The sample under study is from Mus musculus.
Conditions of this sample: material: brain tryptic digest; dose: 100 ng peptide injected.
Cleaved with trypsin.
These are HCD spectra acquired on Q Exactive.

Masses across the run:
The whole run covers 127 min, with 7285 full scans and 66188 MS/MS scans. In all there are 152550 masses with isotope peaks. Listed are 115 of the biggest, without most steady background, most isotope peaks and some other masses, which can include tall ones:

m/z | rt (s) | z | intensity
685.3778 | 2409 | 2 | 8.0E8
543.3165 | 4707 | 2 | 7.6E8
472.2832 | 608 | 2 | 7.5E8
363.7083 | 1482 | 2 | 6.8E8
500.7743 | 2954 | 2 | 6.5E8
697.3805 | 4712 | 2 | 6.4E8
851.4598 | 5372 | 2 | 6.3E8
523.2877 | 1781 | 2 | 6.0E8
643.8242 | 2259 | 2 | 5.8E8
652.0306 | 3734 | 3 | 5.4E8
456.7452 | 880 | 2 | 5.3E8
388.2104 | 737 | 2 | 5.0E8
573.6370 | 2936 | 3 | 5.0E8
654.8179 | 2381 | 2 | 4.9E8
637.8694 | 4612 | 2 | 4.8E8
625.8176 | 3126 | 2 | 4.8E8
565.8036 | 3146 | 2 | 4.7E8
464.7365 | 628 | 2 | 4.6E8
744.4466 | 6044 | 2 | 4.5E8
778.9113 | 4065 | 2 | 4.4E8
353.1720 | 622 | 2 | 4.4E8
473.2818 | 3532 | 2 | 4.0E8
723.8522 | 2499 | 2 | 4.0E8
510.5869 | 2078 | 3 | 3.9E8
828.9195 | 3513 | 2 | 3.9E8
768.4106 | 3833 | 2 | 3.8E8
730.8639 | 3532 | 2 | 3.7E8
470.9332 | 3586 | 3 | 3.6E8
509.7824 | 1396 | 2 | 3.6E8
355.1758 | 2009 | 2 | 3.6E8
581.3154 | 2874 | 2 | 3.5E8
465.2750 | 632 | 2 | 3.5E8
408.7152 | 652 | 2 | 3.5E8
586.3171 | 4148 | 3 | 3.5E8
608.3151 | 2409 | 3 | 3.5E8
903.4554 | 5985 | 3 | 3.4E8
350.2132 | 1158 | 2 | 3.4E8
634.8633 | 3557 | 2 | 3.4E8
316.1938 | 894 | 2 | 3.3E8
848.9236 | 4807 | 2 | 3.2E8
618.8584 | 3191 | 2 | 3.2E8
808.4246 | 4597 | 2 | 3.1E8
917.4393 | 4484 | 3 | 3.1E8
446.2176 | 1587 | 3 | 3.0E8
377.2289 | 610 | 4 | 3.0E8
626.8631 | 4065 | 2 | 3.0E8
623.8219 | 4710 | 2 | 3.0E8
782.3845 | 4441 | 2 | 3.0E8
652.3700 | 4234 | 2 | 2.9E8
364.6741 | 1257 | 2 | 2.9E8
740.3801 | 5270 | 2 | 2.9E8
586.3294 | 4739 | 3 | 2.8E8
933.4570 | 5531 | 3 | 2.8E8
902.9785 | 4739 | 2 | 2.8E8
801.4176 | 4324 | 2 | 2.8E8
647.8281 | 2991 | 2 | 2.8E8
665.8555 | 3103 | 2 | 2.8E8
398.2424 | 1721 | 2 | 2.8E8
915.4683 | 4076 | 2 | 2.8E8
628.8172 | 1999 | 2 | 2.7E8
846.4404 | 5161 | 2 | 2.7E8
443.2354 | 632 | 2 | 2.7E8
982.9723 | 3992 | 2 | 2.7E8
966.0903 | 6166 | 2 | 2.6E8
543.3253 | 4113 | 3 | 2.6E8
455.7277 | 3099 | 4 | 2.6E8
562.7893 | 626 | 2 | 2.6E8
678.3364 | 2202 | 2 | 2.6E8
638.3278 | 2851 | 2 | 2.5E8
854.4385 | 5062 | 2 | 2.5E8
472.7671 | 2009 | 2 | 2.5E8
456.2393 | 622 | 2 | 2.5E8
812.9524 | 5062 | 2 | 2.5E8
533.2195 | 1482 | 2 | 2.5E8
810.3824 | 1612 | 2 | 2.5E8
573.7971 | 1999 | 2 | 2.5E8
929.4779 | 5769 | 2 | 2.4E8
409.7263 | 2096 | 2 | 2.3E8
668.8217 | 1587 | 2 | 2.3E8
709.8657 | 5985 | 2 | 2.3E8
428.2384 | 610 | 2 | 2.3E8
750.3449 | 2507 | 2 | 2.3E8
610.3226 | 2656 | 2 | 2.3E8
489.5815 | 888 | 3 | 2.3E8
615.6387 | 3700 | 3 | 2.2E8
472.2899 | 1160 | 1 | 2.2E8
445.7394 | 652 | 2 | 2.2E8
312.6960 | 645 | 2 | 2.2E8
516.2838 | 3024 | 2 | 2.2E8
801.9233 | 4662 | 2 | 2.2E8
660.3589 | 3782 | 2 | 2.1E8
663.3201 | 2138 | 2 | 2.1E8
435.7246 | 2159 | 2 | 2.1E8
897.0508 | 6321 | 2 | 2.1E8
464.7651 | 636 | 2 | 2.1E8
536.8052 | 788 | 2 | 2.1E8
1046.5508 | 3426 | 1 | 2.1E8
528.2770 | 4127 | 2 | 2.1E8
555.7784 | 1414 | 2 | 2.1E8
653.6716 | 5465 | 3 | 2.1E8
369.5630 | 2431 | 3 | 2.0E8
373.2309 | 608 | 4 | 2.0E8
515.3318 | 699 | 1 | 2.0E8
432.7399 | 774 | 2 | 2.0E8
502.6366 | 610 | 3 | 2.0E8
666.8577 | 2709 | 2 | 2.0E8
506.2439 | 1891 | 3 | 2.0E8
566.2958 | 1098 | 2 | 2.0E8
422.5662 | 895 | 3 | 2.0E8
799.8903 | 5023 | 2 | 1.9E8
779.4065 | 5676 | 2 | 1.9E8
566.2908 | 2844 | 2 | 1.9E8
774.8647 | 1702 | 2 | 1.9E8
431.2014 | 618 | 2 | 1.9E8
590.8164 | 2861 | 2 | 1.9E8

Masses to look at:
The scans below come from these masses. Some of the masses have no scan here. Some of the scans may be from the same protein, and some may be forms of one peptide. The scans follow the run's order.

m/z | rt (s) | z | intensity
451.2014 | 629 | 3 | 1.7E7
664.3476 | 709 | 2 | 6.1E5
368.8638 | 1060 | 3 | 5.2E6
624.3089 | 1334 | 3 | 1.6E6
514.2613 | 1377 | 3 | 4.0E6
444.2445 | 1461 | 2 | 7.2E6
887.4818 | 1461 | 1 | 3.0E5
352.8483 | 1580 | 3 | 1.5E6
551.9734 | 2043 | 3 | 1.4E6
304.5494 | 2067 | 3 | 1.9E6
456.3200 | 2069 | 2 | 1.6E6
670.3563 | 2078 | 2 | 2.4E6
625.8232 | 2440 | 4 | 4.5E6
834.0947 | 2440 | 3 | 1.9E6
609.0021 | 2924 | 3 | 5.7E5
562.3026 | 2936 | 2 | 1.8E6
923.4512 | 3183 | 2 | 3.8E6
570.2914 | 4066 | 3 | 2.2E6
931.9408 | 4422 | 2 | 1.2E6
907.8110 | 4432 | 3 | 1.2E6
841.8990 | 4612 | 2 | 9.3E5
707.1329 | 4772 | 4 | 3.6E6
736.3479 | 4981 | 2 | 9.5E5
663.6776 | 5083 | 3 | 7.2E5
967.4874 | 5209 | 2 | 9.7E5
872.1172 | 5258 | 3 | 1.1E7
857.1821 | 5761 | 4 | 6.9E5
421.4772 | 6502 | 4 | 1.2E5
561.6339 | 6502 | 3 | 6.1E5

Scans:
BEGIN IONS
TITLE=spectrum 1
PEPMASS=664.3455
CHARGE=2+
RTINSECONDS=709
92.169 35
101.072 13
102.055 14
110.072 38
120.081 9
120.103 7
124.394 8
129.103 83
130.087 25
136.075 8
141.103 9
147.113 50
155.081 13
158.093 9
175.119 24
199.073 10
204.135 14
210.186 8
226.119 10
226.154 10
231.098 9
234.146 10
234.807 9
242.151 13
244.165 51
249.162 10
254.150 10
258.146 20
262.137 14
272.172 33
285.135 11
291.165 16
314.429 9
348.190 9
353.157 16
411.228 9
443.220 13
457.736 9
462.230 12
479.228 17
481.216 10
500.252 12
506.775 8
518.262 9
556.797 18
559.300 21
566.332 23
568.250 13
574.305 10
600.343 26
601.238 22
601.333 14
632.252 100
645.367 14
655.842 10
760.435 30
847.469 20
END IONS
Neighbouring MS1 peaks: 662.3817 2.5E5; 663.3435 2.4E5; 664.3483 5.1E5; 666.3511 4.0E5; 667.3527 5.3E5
Top hit: SQHQSPPPPQPK
Match probability: 99%
Alternatives: none
Annotated peaks:
147.113  y1 +K
244.165  y2 +P
566.332  y5 +PPQ
760.435  y7 +PP
847.469  y8 +S
556.797  y10++ +HQ
353.157  b3 +SQH
481.216  b4 +Q
568.250  b5 +S
129.103  y1-H2O
130.087  y1-NH3
226.154  y2-H2O
199.073  b2-NH3
101.072  imm Q
110.072  imm H

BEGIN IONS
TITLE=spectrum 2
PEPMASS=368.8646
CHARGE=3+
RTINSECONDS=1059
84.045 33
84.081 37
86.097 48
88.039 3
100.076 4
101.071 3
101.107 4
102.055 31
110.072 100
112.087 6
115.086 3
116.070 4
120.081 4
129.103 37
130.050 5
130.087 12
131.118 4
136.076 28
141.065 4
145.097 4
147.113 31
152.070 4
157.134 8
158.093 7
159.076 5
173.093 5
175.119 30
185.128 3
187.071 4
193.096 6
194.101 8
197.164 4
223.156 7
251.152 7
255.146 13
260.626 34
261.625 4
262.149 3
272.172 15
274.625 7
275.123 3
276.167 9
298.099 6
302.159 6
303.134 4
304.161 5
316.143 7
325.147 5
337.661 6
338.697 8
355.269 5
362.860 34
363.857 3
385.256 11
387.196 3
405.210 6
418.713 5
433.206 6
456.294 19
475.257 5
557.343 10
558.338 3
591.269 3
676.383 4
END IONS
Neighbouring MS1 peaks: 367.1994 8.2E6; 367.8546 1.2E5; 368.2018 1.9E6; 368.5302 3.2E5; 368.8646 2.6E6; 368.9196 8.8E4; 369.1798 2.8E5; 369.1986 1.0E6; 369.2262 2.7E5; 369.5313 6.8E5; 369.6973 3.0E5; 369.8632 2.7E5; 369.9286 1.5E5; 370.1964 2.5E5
Top hit: HLC[Carbamidomethyl]HTALPR
Match probability: 99%
Alternatives: none
Annotated peaks:
175.119  y1 +R
272.172  y2 +P
385.256  y3 +L
456.294  y4 +A
557.343  y5 +T
251.152  b2 +HL
274.625  b4++ +C[Carbamidomethyl]H
325.147  b5++ +T
158.093  y1-NH3
255.146  y2-NH3
676.383  y6-H2O
338.697  y6-H2O++
418.713  y7-H2O++
475.257  y8-H2O++
316.143  b5-H2O++
223.156  a2
362.860  precursor-H2O+++
145.097  TA-CO internal
157.134  AL-CO internal
173.093  TA internal
185.128  AL internal
298.099  C[Carbamidomethyl]H internal
86.097  imm L/I
110.072  imm H
112.087  imm R-NH3

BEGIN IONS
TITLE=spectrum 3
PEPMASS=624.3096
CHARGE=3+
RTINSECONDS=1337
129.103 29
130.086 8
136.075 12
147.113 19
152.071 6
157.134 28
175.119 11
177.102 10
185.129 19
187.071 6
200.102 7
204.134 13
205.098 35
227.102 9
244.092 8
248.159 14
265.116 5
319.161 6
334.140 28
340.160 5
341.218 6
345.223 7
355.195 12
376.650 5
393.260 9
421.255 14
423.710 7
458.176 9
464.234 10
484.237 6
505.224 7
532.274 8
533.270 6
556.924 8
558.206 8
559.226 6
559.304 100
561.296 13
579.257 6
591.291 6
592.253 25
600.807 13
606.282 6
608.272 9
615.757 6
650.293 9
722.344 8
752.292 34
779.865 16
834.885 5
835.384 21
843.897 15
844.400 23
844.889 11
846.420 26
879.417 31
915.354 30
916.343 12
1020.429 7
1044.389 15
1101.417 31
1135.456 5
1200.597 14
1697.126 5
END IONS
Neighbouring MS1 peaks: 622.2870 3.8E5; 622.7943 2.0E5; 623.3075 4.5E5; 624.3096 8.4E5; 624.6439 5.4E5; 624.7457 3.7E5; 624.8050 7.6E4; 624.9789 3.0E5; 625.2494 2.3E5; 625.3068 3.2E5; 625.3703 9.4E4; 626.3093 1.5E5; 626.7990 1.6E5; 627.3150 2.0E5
Top hit: IAQDNEPEKPVADSETK
Match probability: 99%
Alternatives: none
Annotated peaks:
147.113  y1 +K
248.159  y2 +T
464.234  y4 +SE
579.257  y5 +D
650.293  y6 +A
846.420  y8 +PV
423.710  y8++
1200.597  y11 +PEK
600.807  y11++
722.344  y13++ +NE
779.865  y14++ +D
843.897  y15++ +Q
879.417  y16++ +A
185.129  b2 +IA
129.103  y1-H2O
130.086  y1-NH3
834.885  y15-H2O++
835.384  y15-NH3++
157.134  a2
355.195  PEK internal
484.237  EPEK internal
844.400  y15++ 13C

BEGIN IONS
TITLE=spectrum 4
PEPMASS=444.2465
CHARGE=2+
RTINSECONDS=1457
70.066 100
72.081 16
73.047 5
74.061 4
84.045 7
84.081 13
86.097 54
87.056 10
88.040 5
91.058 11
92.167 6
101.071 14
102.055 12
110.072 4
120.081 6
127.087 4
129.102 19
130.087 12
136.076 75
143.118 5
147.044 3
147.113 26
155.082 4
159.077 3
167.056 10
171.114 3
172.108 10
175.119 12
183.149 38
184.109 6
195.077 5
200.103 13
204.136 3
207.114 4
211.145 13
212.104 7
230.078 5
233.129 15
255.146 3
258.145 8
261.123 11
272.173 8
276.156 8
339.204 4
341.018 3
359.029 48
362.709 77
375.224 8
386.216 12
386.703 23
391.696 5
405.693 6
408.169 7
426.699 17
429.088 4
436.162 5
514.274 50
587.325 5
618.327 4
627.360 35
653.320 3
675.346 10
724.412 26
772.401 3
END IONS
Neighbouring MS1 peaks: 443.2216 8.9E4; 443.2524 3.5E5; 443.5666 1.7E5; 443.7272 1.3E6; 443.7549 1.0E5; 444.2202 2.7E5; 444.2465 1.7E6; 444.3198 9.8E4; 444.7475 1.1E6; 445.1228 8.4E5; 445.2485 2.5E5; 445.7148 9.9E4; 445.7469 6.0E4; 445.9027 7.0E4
Top hit: YPIQNPR
Match probability: 99%
Alternatives: none
Annotated peaks:
175.119  y1 +R
272.173  y2 +P
386.216  y3 +N
514.274  y4 +Q
627.360  y5 +I
724.412  y6 +P
362.709  y6++
261.123  b2 +YP
255.146  y2-NH3
233.129  a2
183.149  PI-CO internal
184.109  NP-CO internal
211.145  PI internal
212.104  NP internal
339.204  PIQ internal
70.066  imm P
84.045  imm Q-NH3
86.097  imm L/I
87.056  imm N
101.071  imm Q
136.076  imm Y

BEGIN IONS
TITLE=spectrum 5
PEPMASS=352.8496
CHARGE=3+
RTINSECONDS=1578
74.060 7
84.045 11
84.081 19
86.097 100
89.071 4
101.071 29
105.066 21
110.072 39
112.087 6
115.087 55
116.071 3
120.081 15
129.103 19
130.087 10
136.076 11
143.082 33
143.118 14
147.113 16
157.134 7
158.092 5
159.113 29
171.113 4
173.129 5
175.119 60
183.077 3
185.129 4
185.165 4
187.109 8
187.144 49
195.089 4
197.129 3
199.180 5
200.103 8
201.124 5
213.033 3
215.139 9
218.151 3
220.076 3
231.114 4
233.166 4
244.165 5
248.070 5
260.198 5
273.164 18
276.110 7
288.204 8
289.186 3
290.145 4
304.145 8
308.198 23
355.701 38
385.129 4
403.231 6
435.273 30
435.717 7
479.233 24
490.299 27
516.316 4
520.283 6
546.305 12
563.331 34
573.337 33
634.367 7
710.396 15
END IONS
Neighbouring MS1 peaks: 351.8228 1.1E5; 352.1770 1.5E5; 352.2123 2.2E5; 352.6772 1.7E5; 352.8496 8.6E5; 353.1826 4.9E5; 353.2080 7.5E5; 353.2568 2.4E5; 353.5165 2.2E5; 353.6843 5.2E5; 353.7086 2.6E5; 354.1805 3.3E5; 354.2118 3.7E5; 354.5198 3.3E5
Top hit: VSC[Carbamidomethyl]HGLLDR
Match probability: 99%
Alternatives: none
Annotated peaks:
175.119  y1 +R
290.145  y2 +D
403.231  y3 +L
516.316  y4 +L
573.337  y5 +G
710.396  y6 +H
355.701  y6++
435.717  y7++ +C[Carbamidomethyl]
479.233  y8++ +S
187.109  b2 +VS
158.092  y1-NH3
159.113  a2
385.129  SC[Carbamidomethyl]H internal
86.097  imm L/I
110.072  imm H
112.087  imm R-NH3

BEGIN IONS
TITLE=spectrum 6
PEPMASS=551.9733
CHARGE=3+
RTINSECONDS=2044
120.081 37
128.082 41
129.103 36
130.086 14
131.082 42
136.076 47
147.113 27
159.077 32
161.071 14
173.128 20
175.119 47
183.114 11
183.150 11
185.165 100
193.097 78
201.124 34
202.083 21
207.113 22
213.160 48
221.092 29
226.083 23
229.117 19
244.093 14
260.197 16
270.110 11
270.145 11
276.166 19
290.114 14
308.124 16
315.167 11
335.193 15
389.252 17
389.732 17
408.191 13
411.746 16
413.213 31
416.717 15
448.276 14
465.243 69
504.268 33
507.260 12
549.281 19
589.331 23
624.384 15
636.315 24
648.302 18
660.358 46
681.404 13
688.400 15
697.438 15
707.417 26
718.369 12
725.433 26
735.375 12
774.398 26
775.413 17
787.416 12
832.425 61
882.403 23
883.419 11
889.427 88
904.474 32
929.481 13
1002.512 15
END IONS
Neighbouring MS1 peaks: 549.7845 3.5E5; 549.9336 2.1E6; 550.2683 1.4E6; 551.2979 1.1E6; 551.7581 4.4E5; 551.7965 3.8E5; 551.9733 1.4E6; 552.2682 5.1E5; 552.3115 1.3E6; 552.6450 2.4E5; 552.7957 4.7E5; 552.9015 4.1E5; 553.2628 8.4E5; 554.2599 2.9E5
Top hit: KRPLETPPEVVC[Carbamidomethyl]TK
Match probability: 99%
Alternatives: none
Annotated peaks:
147.113  y1 +K
408.191  y3 +C[Carbamidomethyl]T
507.260  y4 +V
735.375  y6 +EV
832.425  y7 +P
416.717  y7++
929.481  y8 +P
465.243  y8++
624.384  b5
725.433  b6 +T
411.746  b7++ +P
129.103  y1-H2O
130.086  y1-NH3
707.417  b6-H2O
697.438  a6

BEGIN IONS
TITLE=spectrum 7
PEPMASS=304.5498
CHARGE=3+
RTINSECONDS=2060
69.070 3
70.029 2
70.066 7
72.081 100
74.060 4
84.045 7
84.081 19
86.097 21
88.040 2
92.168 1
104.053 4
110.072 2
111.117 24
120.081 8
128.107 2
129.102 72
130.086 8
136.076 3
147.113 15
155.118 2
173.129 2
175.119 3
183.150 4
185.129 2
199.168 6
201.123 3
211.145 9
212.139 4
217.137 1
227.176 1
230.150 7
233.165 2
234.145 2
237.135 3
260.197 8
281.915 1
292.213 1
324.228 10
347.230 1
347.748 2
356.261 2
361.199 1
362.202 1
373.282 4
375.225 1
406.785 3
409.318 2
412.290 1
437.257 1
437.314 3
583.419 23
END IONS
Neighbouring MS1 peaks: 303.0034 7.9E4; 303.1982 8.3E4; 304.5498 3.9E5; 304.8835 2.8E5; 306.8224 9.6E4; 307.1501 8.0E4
Top hit: VTKPLLLK
Match probability: 99%
Alternatives: none
Annotated peaks:
147.113  y1 +K
74.060  y1++
260.197  y2 +L
373.282  y3 +L
583.419  y5 +PL
292.213  y5++
356.261  y6++ +K
406.785  y7++ +T
201.123  b2 +VT
129.102  y1-H2O
130.086  y1-NH3
347.748  y6-NH3++
173.129  a2
183.150  PL-CO internal
211.145  PL internal
212.139  TK-H2O internal
227.176  LL internal
230.150  TK internal
324.228  PLL internal
437.314  PLLL internal
70.066  imm P
72.081  imm V
84.081  imm K-NH3
86.097  imm L/I

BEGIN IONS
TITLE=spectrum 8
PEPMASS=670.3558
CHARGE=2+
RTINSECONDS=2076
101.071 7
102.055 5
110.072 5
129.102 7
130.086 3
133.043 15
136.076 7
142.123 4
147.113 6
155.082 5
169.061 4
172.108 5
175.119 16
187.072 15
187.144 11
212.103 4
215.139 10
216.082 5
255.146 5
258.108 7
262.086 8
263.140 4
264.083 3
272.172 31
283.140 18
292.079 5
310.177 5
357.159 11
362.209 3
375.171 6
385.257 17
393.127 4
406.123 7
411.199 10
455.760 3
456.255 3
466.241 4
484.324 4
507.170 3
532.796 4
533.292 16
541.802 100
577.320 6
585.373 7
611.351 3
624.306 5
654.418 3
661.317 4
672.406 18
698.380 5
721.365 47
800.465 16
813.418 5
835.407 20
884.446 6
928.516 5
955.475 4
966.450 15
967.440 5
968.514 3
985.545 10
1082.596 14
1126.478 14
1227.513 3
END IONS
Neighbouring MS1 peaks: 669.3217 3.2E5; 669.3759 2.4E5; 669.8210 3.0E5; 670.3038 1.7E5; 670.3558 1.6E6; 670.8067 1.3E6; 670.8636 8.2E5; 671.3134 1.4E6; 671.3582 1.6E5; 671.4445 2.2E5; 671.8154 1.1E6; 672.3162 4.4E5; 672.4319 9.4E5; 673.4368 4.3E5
Top hit: EGAPGQQSTVLPR
Match probability: 99%
Alternatives: none
Annotated peaks:
175.119  y1 +R
272.172  y2 +P
385.257  y3 +L
484.324  y4 +V
585.373  y5 +T
672.406  y6 +S
800.465  y7 +Q
928.516  y8 +Q
985.545  y9 +G
1082.596  y10 +P
541.802  y10++
577.320  y11++ +A
187.072  b2 +EG
258.108  b3 +A
255.146  y2-NH3
455.760  y8-H2O++
456.255  y8-NH3++
968.514  y9-NH3
532.796  y10-H2O++
533.292  y10-NH3++
169.061  b2-H2O
102.055  a1
155.082  PG internal
283.140  PGQ internal
411.199  PGQQ internal
101.071  imm Q

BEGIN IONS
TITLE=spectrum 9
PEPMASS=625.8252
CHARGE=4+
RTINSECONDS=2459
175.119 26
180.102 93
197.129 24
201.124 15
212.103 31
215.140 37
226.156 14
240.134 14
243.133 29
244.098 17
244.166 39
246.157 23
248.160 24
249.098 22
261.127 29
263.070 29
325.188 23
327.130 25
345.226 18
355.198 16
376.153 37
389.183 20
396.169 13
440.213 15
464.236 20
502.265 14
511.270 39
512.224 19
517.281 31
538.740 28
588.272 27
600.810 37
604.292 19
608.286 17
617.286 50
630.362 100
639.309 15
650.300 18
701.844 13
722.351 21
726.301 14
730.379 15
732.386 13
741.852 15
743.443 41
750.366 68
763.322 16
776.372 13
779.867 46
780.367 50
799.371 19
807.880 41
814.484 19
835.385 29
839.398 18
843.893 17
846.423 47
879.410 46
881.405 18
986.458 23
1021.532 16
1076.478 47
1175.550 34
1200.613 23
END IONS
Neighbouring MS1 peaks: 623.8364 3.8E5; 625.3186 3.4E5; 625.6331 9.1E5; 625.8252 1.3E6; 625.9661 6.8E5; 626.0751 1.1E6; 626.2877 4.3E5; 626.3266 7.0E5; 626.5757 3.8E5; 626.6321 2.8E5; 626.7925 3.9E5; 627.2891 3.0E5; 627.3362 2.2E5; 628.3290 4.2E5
Compared with scan 3, this peptide measures about 629.36 Da heavier. Shared peaks include that scan's y6, y8, y11, y11++, y13++, y14++, y15++ and y16++. Moved by the same mass: scan 3's b2 to 814.484 (b7 here).
Top hit: KPYQLIAQDNEPEKPVADSETK
Match probability: 99%
Alternatives: none
Annotated peaks:
248.160  y2 +TK
464.236  y4 +SE
650.300  y6 +AD
846.423  y8 +PV
1200.613  y11 +PEK
600.810  y11++
722.351  y13++ +NE
779.867  y14++ +D
843.893  y15++ +Q
879.410  y16++ +A
226.156  b2 +KP
517.281  b4 +YQ
630.362  b5 +L
743.443  b6 +I
814.484  b7 +A
180.102  y3-H2O++
835.385  y15-NH3++
355.198  PEK internal
389.183  PYQ internal
502.265  PYQL internal
780.367  y14++ 13C

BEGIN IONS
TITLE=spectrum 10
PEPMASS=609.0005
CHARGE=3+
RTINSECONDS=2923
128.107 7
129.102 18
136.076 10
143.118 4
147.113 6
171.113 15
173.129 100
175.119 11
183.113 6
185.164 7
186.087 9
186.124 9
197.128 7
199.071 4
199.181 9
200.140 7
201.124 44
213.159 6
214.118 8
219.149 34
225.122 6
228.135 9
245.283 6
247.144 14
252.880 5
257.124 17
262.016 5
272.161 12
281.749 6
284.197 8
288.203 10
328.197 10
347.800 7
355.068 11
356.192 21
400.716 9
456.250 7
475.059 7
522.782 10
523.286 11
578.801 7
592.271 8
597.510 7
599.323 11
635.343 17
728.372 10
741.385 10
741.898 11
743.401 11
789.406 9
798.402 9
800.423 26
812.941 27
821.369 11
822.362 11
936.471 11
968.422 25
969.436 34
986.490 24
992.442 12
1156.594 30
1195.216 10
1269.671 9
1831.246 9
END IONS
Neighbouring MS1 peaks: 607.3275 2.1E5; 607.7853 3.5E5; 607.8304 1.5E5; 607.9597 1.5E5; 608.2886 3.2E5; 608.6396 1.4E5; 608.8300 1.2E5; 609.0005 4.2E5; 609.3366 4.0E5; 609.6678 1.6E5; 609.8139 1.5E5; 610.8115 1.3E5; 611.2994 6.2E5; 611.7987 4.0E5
Top hit: TVAANVIGIGEPSRPSEK
Match probability: 90%
Alternatives: none
Annotated peaks:
147.113  y1 +K
800.423  y7
400.716  y7++
986.490  y9 +GE
1156.594  y11 +GI
578.801  y11++
1269.671  y12 +I
635.343  y12++
741.898  y14++ +NV
812.941  y16++ +AA
201.124  b2 +TV
272.161  b3 +A
129.102  y1-H2O
183.113  b2-H2O
173.129  a2
228.135  GIG internal
257.124  AAN internal
284.197  IGI internal
356.192  VAAN internal

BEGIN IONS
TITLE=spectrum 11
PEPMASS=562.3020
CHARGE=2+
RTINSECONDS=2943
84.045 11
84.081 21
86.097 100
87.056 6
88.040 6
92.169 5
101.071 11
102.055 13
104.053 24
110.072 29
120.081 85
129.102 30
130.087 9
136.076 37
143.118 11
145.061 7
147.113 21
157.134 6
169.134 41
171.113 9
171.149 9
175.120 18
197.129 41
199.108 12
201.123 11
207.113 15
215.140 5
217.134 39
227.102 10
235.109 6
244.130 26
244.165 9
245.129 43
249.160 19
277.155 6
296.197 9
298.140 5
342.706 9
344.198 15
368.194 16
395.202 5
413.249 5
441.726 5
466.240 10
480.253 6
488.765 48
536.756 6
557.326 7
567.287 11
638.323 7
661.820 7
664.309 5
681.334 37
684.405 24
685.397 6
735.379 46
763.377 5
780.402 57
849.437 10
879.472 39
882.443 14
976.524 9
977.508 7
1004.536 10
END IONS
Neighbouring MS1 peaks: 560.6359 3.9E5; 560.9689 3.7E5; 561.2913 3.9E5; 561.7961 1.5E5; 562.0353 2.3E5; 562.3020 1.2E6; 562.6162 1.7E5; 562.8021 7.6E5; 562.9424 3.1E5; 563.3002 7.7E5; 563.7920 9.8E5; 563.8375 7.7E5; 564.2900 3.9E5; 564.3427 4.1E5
Top hit: FPVVNTAYGR
Match probability: 99%
Alternatives: none
Annotated peaks:
175.120  y1 +R
395.202  y3 +YG
466.240  y4 +A
567.287  y5 +T
681.334  y6 +N
780.402  y7 +V
879.472  y8 +V
976.524  y9 +P
488.765  y9++
245.129  b2 +FP
344.198  b3 +V
664.309  y6-NH3
763.377  y7-NH3
480.253  y9-NH3++
217.134  a2
296.197  PVV internal
87.056  imm N
120.081  imm F
136.076  imm Y

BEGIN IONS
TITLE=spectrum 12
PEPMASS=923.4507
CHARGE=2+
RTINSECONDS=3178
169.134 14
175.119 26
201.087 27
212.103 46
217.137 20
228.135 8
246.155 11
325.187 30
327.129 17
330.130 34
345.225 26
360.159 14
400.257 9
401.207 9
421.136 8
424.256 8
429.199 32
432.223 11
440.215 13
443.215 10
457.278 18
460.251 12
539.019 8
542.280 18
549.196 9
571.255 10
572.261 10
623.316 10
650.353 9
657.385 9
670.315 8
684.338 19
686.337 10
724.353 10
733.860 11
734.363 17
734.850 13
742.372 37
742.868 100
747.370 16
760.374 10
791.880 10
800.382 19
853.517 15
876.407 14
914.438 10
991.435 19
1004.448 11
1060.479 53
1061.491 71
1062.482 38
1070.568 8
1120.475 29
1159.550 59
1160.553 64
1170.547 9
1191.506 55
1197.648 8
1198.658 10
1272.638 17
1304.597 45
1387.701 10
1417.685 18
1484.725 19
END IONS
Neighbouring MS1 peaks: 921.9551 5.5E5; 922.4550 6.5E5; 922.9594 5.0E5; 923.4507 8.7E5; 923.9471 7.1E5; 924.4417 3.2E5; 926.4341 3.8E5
Top hit: AEEVILAEDETDVEQR
Match probability: 99%
Alternatives: none
Annotated peaks:
175.119  y1 +R
432.223  y3 +EQ
747.370  y6 +TDV
876.407  y7 +E
991.435  y8 +D
1120.475  y9 +E
1191.506  y10 +A
1304.597  y11 +L
1417.685  y12 +I
201.087  b2 +AE
330.130  b3 +E
429.199  b4 +V
542.280  b5 +I
914.438  precursor-H2O++

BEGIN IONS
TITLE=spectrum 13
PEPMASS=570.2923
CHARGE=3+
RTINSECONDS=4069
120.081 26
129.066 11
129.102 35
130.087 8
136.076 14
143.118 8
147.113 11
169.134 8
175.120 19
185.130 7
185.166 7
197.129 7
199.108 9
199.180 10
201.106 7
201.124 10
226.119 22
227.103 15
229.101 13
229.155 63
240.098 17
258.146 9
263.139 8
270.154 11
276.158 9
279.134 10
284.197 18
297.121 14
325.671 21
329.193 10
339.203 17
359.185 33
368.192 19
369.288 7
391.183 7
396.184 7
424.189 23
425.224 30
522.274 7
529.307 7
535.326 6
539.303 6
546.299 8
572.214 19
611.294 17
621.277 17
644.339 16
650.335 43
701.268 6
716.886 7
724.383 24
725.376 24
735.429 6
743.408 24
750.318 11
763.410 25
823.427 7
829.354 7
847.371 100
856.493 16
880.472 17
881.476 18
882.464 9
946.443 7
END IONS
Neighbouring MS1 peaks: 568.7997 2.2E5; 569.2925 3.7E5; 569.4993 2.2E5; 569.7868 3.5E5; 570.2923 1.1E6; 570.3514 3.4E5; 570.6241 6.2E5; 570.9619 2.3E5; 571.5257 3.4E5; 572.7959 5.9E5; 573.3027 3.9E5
Top hit: PMPVPQLVPETEDEK
Match probability: 99%
Alternatives: none
Annotated peaks:
147.113  y1 +K
276.158  y2 +E
391.183  y3 +D
621.277  y5 +TE
750.318  y6 +E
847.371  y7 +P
424.189  y7++
946.443  y8 +V
229.101  b2 +PM
425.224  b4 +PV
522.274  b5 +P
650.335  b6 +Q
763.410  b7 +L
129.102  y1-H2O
130.087  y1-NH3
258.146  y2-H2O
829.354  y7-H2O
201.106  a2
735.429  a7
339.203  PQL internal
535.326  PVPQL internal
701.268  PETEDE internal

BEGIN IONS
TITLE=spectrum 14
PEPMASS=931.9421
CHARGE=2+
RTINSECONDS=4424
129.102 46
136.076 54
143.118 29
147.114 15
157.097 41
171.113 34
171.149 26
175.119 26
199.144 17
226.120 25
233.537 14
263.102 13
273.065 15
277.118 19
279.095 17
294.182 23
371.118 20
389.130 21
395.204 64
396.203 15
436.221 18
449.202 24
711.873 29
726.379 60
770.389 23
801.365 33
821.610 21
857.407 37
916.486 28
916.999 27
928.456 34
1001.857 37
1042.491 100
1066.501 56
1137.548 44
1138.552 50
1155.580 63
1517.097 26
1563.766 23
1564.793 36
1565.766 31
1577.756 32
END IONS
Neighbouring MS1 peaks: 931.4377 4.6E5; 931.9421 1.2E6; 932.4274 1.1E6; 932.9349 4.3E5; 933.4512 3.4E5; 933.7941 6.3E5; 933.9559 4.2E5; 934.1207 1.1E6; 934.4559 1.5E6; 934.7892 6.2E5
Top hit: GVEGSDYINASFIDGYR
Match probability: 50%
Alternatives: GVEGSDYINASFLDGYR, 50%
These differ only by I and L, which have the same mass.
Annotated peaks (top candidate):
175.119  y1 +R
395.204  y3 +GY
770.389  y6 +FID
857.407  y7 +S
928.456  y8 +A
1042.491  y9 +N
1155.580  y10 +I
157.097  b2 +GV
1138.552  y10-NH3
129.102  a2
389.130  EGSD internal
449.202  IDGY internal
136.076  imm Y

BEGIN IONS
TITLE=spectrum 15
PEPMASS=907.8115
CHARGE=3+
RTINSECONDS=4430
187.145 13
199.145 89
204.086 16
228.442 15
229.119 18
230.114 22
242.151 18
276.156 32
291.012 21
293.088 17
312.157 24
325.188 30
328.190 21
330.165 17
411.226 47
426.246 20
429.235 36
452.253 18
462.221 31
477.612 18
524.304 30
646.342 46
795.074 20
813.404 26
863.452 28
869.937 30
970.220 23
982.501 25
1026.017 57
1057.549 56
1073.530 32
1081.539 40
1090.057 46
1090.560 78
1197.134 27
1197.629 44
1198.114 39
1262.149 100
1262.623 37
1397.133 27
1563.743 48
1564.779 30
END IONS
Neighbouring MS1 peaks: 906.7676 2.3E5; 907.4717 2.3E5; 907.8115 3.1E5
Top hit: VVETIQAQLLSTHDQPSVQALADEK isolated at M+1
Match probability: 80%
Alternatives: VVETIQ[Deamidated]AQLLSTHDQPSVQALADEK, 5%
A deamidated peptide is hard to tell from a heavier isotope of the unmodified one.
Annotated peaks (top candidate):
276.156  y2 +EK
462.221  y4 +AD
646.342  y6 +AL
1057.549  y10
813.404  y15++
869.937  y16++ +L
1026.017  y19++ +AQL
1090.057  y20++ +Q
1197.134  y22++ +TI
199.145  b2 +VV
328.190  b3 +E
429.235  b4 +T
1081.539  y20-NH3++
411.226  b4-H2O
524.304  b5-H2O
229.119  VE internal
242.151  IQ internal
312.157  VET-H2O internal
330.165  VET internal
1090.560  y20++ 13C
1197.629  y22++ 13C

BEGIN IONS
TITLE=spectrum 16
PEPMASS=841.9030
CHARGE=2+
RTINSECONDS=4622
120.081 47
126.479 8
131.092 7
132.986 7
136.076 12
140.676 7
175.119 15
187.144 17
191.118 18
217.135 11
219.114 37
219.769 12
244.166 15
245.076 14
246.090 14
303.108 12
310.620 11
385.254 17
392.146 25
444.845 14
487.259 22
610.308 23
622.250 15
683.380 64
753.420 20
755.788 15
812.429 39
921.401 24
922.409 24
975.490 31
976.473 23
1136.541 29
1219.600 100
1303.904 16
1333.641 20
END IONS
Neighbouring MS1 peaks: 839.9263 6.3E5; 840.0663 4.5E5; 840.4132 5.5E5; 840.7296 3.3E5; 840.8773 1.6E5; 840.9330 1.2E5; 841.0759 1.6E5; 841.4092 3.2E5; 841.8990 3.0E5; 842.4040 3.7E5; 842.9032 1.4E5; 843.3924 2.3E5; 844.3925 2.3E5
Top hit: FAMNPFYEPNSPIR
Match probability: 99%
Alternatives: none
Annotated peaks:
175.119  y1 +R
385.254  y3 +PI
683.380  y6 +PNS
812.429  y7 +E
975.490  y8 +Y
1219.600  y10 +PF
610.308  y10++
1333.641  y11 +N
219.114  b2 +FA
191.118  a2
246.090  MN internal
120.081  imm F
136.076  imm Y

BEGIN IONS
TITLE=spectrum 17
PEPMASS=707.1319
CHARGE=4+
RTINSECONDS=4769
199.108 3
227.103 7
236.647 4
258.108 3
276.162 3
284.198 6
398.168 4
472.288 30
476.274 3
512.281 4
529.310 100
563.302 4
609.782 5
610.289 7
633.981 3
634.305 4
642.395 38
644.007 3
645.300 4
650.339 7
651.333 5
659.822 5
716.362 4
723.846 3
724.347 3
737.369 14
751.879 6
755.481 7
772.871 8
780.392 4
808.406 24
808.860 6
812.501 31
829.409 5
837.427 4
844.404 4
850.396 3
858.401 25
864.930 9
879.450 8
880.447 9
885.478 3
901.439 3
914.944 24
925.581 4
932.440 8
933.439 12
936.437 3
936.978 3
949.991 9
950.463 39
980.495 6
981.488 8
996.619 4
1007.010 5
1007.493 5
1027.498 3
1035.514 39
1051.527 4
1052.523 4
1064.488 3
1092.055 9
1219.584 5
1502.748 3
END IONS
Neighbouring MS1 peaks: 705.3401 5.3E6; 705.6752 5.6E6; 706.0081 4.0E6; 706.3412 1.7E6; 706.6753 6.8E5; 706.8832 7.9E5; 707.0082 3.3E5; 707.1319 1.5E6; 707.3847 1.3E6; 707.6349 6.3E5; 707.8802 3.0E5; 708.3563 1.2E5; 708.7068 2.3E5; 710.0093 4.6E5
Top hit: GNPEPSVHC[Carbamidomethyl]ARPEGGAVLALGLLGPVTR isolated at M+1
Match probability: 90%
Alternatives: none
Annotated peaks:
472.288  y4
236.647  y4++
529.310  y5 +G
642.395  y6 +L
755.481  y7 +L
812.501  y8 +G
925.581  y9 +L
996.619  y10 +A
398.168  b4
808.860  b16++
858.401  b17++ +V
914.944  b18++ +L
950.463  b19++ +A
633.981  b19+++
1007.010  b20++ +L
1035.514  b21++ +G
1092.055  b22++ +L
512.281  y5-NH3
199.108  PE-CO internal
227.103  PE internal
284.198  AVL internal

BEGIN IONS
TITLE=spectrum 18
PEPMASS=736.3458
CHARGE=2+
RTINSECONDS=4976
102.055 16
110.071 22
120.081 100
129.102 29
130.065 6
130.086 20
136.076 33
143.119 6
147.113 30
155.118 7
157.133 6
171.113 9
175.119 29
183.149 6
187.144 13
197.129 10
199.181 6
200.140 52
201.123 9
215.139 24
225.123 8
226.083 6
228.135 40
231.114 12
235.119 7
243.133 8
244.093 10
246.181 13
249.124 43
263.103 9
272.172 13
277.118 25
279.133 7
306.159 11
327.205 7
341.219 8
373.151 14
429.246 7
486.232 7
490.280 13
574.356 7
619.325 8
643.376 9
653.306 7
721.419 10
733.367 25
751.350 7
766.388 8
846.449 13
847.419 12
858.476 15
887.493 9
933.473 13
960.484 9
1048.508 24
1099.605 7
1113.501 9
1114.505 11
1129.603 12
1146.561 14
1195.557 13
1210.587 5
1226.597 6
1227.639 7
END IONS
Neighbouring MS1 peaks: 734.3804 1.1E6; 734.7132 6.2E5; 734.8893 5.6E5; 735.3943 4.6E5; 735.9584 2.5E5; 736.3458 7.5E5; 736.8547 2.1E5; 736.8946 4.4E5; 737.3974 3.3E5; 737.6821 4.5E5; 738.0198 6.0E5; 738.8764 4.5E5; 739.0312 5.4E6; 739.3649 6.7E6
Top hit: EFFDSLNEAIMR
Match probability: 99%
Alternatives: none
Annotated peaks:
175.119  y1 +R
306.159  y2 +M
490.280  y4 +AI
619.325  y5 +E
733.367  y6 +N
846.449  y7 +L
933.473  y8 +S
1048.508  y9 +D
277.118  b2 +EF
102.055  a1
249.124  a2
120.081  imm F

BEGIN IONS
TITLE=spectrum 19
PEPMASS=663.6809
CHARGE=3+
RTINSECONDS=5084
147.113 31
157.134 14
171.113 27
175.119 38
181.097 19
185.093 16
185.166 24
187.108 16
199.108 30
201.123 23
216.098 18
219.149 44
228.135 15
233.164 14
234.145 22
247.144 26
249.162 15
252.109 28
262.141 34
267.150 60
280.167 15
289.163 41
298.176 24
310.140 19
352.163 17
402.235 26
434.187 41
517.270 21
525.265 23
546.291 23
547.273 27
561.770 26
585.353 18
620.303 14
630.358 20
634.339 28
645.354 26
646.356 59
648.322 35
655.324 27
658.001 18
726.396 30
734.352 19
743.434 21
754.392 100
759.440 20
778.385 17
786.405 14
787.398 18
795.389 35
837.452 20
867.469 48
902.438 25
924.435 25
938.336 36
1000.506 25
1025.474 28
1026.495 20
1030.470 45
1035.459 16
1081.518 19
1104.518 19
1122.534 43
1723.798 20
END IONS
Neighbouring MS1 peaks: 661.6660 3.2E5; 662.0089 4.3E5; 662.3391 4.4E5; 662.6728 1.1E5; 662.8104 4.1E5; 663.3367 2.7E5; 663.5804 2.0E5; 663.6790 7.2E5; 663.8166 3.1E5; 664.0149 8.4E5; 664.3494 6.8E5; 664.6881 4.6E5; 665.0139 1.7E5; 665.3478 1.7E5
Top hit: IAAHFDVLPTEFTLGDDK
Match probability: 99%
Alternatives: none
Annotated peaks:
147.113  y1 +K
262.141  y2 +D
434.187  y4 +GD
547.273  y5 +L
648.322  y6 +T
795.389  y7 +F
924.435  y8 +E
1025.474  y9 +T
1122.534  y10 +P
561.770  y10++
655.324  b6
754.392  b7 +V
867.469  b8 +L
1104.518  y10-H2O
157.134  a2
726.396  a7
658.001  precursor-NH3+++

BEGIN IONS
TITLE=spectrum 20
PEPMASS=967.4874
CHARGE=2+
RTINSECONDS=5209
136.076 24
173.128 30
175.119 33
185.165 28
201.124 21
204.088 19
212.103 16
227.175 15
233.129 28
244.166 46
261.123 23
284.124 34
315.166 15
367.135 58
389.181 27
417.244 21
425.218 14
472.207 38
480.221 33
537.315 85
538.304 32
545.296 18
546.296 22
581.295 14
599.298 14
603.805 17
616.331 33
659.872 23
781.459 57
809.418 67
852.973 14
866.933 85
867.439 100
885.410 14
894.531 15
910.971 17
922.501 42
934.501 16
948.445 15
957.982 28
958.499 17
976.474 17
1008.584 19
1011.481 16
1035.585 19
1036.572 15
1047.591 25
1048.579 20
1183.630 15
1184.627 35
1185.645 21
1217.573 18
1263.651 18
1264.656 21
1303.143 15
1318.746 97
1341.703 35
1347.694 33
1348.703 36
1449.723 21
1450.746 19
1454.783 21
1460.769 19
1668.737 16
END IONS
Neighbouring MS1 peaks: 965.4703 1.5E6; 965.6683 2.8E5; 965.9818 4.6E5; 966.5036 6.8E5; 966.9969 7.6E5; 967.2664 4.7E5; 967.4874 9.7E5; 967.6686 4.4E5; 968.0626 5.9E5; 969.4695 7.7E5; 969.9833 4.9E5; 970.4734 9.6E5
Top hit: LSPGEWNN[Deamidated]LIGATYIER
Match probability: 60%
Alternatives: LSPGEWN[Deamidated]NLIGATYIER, 35%
Positional isomers that this scan does not fully resolve.
Annotated peaks (top candidate):
175.119  y1 +R
417.244  y3 +IE
809.418  y7
922.501  y8 +I
1035.585  y9 +L
1264.656  y11 +NN[Deamidated]
1450.746  y12 +W
867.439  y15++ +PGE
201.124  b2 +LS
173.128  a2
284.124  PGE internal
136.076  imm Y

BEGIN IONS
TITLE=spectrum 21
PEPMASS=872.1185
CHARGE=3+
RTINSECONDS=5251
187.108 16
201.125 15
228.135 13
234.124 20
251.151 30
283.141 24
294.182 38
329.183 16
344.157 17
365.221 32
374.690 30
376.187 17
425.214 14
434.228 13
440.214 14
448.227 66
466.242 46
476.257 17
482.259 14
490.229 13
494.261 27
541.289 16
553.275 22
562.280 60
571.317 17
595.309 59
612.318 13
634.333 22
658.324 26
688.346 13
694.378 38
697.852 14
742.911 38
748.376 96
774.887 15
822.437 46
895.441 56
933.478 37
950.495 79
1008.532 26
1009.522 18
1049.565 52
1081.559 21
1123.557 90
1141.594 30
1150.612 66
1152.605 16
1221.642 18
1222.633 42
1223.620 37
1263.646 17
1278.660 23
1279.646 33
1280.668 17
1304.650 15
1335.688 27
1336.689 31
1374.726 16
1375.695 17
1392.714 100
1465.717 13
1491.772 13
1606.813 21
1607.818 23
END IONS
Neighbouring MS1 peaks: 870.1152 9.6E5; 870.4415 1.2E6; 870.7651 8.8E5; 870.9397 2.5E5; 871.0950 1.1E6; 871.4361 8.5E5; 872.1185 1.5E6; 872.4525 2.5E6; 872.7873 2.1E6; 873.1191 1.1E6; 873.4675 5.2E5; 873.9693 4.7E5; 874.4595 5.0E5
Top hit: LHGGTPANFLDVGGGATVQQVTEAFK
Match probability: 99%
Alternatives: none
Annotated peaks:
294.182  y2 +FK
365.221  y3 +A
494.261  y4 +E
595.309  y5 +T
694.378  y6 +V
822.437  y7 +Q
950.495  y8 +Q
1049.565  y9 +V
1150.612  y10 +T
1221.642  y11 +A
1278.660  y12 +G
1335.688  y13 +G
1392.714  y14 +G
1491.772  y15 +V
1606.813  y16 +D
251.151  b2 +LH
466.242  b5 +GGT
634.333  b7 +PA
748.376  b8 +N
374.690  b8++
895.441  b9 +F
448.227  b9++
1008.532  b10 +L
1123.557  b11 +D
562.280  b11++
1222.633  b12 +V
1279.646  b13 +G
476.257  y4-H2O
933.478  y8-NH3
553.275  b11-H2O++
688.346  b15-H2O++
201.125  TV internal
228.135  VQ internal
283.141  PAN internal
329.183  TVQ internal
376.187  FLD internal
490.229  NFLD internal
658.324  PANFLD internal
1336.689  y13 13C
1607.818  y16 13C

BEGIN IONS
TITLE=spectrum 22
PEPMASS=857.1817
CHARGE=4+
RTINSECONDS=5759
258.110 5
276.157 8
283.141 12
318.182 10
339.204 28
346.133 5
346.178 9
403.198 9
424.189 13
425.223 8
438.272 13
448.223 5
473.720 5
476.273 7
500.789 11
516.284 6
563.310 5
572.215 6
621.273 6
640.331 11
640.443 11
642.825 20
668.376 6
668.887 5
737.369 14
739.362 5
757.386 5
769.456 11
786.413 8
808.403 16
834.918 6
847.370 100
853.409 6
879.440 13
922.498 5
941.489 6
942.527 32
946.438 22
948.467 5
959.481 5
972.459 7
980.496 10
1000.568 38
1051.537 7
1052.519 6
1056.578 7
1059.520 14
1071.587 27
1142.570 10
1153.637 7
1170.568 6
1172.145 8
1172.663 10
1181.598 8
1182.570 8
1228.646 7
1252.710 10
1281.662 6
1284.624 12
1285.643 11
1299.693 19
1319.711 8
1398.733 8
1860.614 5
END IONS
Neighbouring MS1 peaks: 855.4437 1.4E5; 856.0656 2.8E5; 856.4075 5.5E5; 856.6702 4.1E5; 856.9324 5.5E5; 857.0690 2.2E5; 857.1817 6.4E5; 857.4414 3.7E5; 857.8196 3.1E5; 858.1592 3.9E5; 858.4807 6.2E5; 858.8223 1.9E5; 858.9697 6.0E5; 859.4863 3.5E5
Top hit: AASAFFTYVSLNQEGKPMPVPQLVPETEDEK isolated at M+3
Match probability: 35%
Alternatives: AASAFFTYVSLN[Deamidated]QEGKPMPVPQLVPETEDEK isolated at M+2, 20%
A deamidated peptide is hard to tell from a heavier isotope of the unmodified one.
Annotated peaks (top candidate):
276.157  y2 +EK
621.273  y5 +TED
847.370  y7 +PE
424.189  y7++
946.438  y8 +V
473.720  y8++
1059.520  y9 +L
1284.624  y11 +PQ
642.825  y11++
448.223  b5
1182.570  b22++
1170.568  y10-NH3
283.141  b4-H2O
339.204  PQL internal
425.223  PMPV internal
438.272  VPQL internal

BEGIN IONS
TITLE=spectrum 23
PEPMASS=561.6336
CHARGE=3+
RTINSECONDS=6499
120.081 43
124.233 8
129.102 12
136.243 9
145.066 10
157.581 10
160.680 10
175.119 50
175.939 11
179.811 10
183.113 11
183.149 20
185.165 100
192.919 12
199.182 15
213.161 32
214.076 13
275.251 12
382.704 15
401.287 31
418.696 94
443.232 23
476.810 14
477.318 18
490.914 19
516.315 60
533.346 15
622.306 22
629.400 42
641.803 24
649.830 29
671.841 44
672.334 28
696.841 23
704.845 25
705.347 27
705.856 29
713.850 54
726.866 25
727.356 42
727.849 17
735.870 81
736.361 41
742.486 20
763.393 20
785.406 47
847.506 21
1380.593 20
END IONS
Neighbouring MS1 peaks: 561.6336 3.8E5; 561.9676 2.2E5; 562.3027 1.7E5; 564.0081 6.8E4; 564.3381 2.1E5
Top hit: IVQVTAADAFLDLIR, carrying a calcium ion in place of two protons (+37.947 Da) at an undetermined site
Match probability: 90%
Alternatives: none
Annotated peaks:
175.119  y1 +R
401.287  y3 +LI
516.315  y4 +D
629.400  y5 +L
847.506  y7 +AF
622.306  y11++
671.841  y12++ +V
735.870  y13++ +Q
490.914  y13+++
785.406  y14++ +V
213.161  b2 +IV
726.866  y13-H2O++
727.356  y13-NH3++
185.165  a2
120.081  imm F

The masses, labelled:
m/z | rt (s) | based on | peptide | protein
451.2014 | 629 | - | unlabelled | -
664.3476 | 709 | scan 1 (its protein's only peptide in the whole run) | SQHQSPPPPQPK | Paip1 (rests on one peptide)
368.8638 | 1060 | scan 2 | HLC[Carbamidomethyl]HTALPR | Wasf1
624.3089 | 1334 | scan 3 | IAQDNEPEKPVADSETK | Slc1a3
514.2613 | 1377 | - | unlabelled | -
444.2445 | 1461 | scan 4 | YPIQNPR | Bcan
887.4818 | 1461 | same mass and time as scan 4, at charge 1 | YPIQNPR | Bcan
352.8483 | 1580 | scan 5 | VSC[Carbamidomethyl]HGLLDR | Cpne6
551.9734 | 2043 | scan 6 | KRPLETPPEVVC[Carbamidomethyl]TK | Nova2
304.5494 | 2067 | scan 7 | VTKPLLLK | Cpne6
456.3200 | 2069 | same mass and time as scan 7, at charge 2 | VTKPLLLK | Cpne6
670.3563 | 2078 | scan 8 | EGAPGQQSTVLPR | Map7d2
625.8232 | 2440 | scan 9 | KPYQLIAQDNEPEKPVADSETK | Slc1a3
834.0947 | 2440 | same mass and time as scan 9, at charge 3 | KPYQLIAQDNEPEKPVADSETK | Slc1a3
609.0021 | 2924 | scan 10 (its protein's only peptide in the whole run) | TVAANVIGIGEPSRPSEK | Cntn4 (rests on one peptide)
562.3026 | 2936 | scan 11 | FPVVNTAYGR | Nlgn2
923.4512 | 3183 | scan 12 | AEEVILAEDETDVEQR | Cacna1a
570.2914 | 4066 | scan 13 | PMPVPQLVPETEDEK | Acot7
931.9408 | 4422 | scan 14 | GVEGSDYINASFIDGYR (I or L uncertain) | Ptprd (or a close relative)
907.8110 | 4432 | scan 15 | VVETIQAQLLSTHDQPSVQALADEK isolated at M+1 (uncertain) | Brsk1
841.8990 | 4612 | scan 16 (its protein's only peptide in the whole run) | FAMNPFYEPNSPIR | Trappc2 (rests on one peptide)
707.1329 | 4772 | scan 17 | GNPEPSVHC[Carbamidomethyl]ARPEGGAVLALGLLGPVTR isolated at M+1 | Icam5
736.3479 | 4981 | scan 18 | EFFDSLNEAIMR | Slc1a3
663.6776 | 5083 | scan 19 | IAAHFDVLPTEFTLGDDK | Ptprd
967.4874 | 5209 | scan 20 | LSPGEWNN[Deamidated]LIGATYIER (site uncertain) | Thnsl1
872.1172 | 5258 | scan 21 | LHGGTPANFLDVGGGATVQQVTEAFK | Sucla2
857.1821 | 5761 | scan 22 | AASAFFTYVSLNQEGKPMPVPQLVPETEDEK isolated at M+3 (only a guess) | Acot7, if the peptide is right
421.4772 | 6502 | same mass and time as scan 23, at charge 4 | IVQVTAADAFLDLIR with a calcium ion in place of two protons (+37.947 Da) (unlocalised) | Slc1a3
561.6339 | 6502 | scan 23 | IVQVTAADAFLDLIR with a calcium ion in place of two protons (+37.947 Da); the site is not settled | Slc1a3

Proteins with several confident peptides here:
- Scans 3, 9, 18 and 23: 4 peptides of Excitatory amino acid transporter 1 (Slc1a3, P56564). These scans cover residues 161-175, 269-280 and 521-542 of its 543 residues.
- Scans 5 and 7: 2 peptides of Copine-6 (Cpne6, Q9Z140). These scans cover residues 26-34 and 123-130 of its 557 residues.
- Scans 14 and 19: 2 peptides of Receptor-type tyrosine-protein phosphatase delta (Ptprd, Q64487). These scans cover residues 1192-1209 and 1693-1709 of its 1912 residues. 1 of the peptides could also come from a close relative.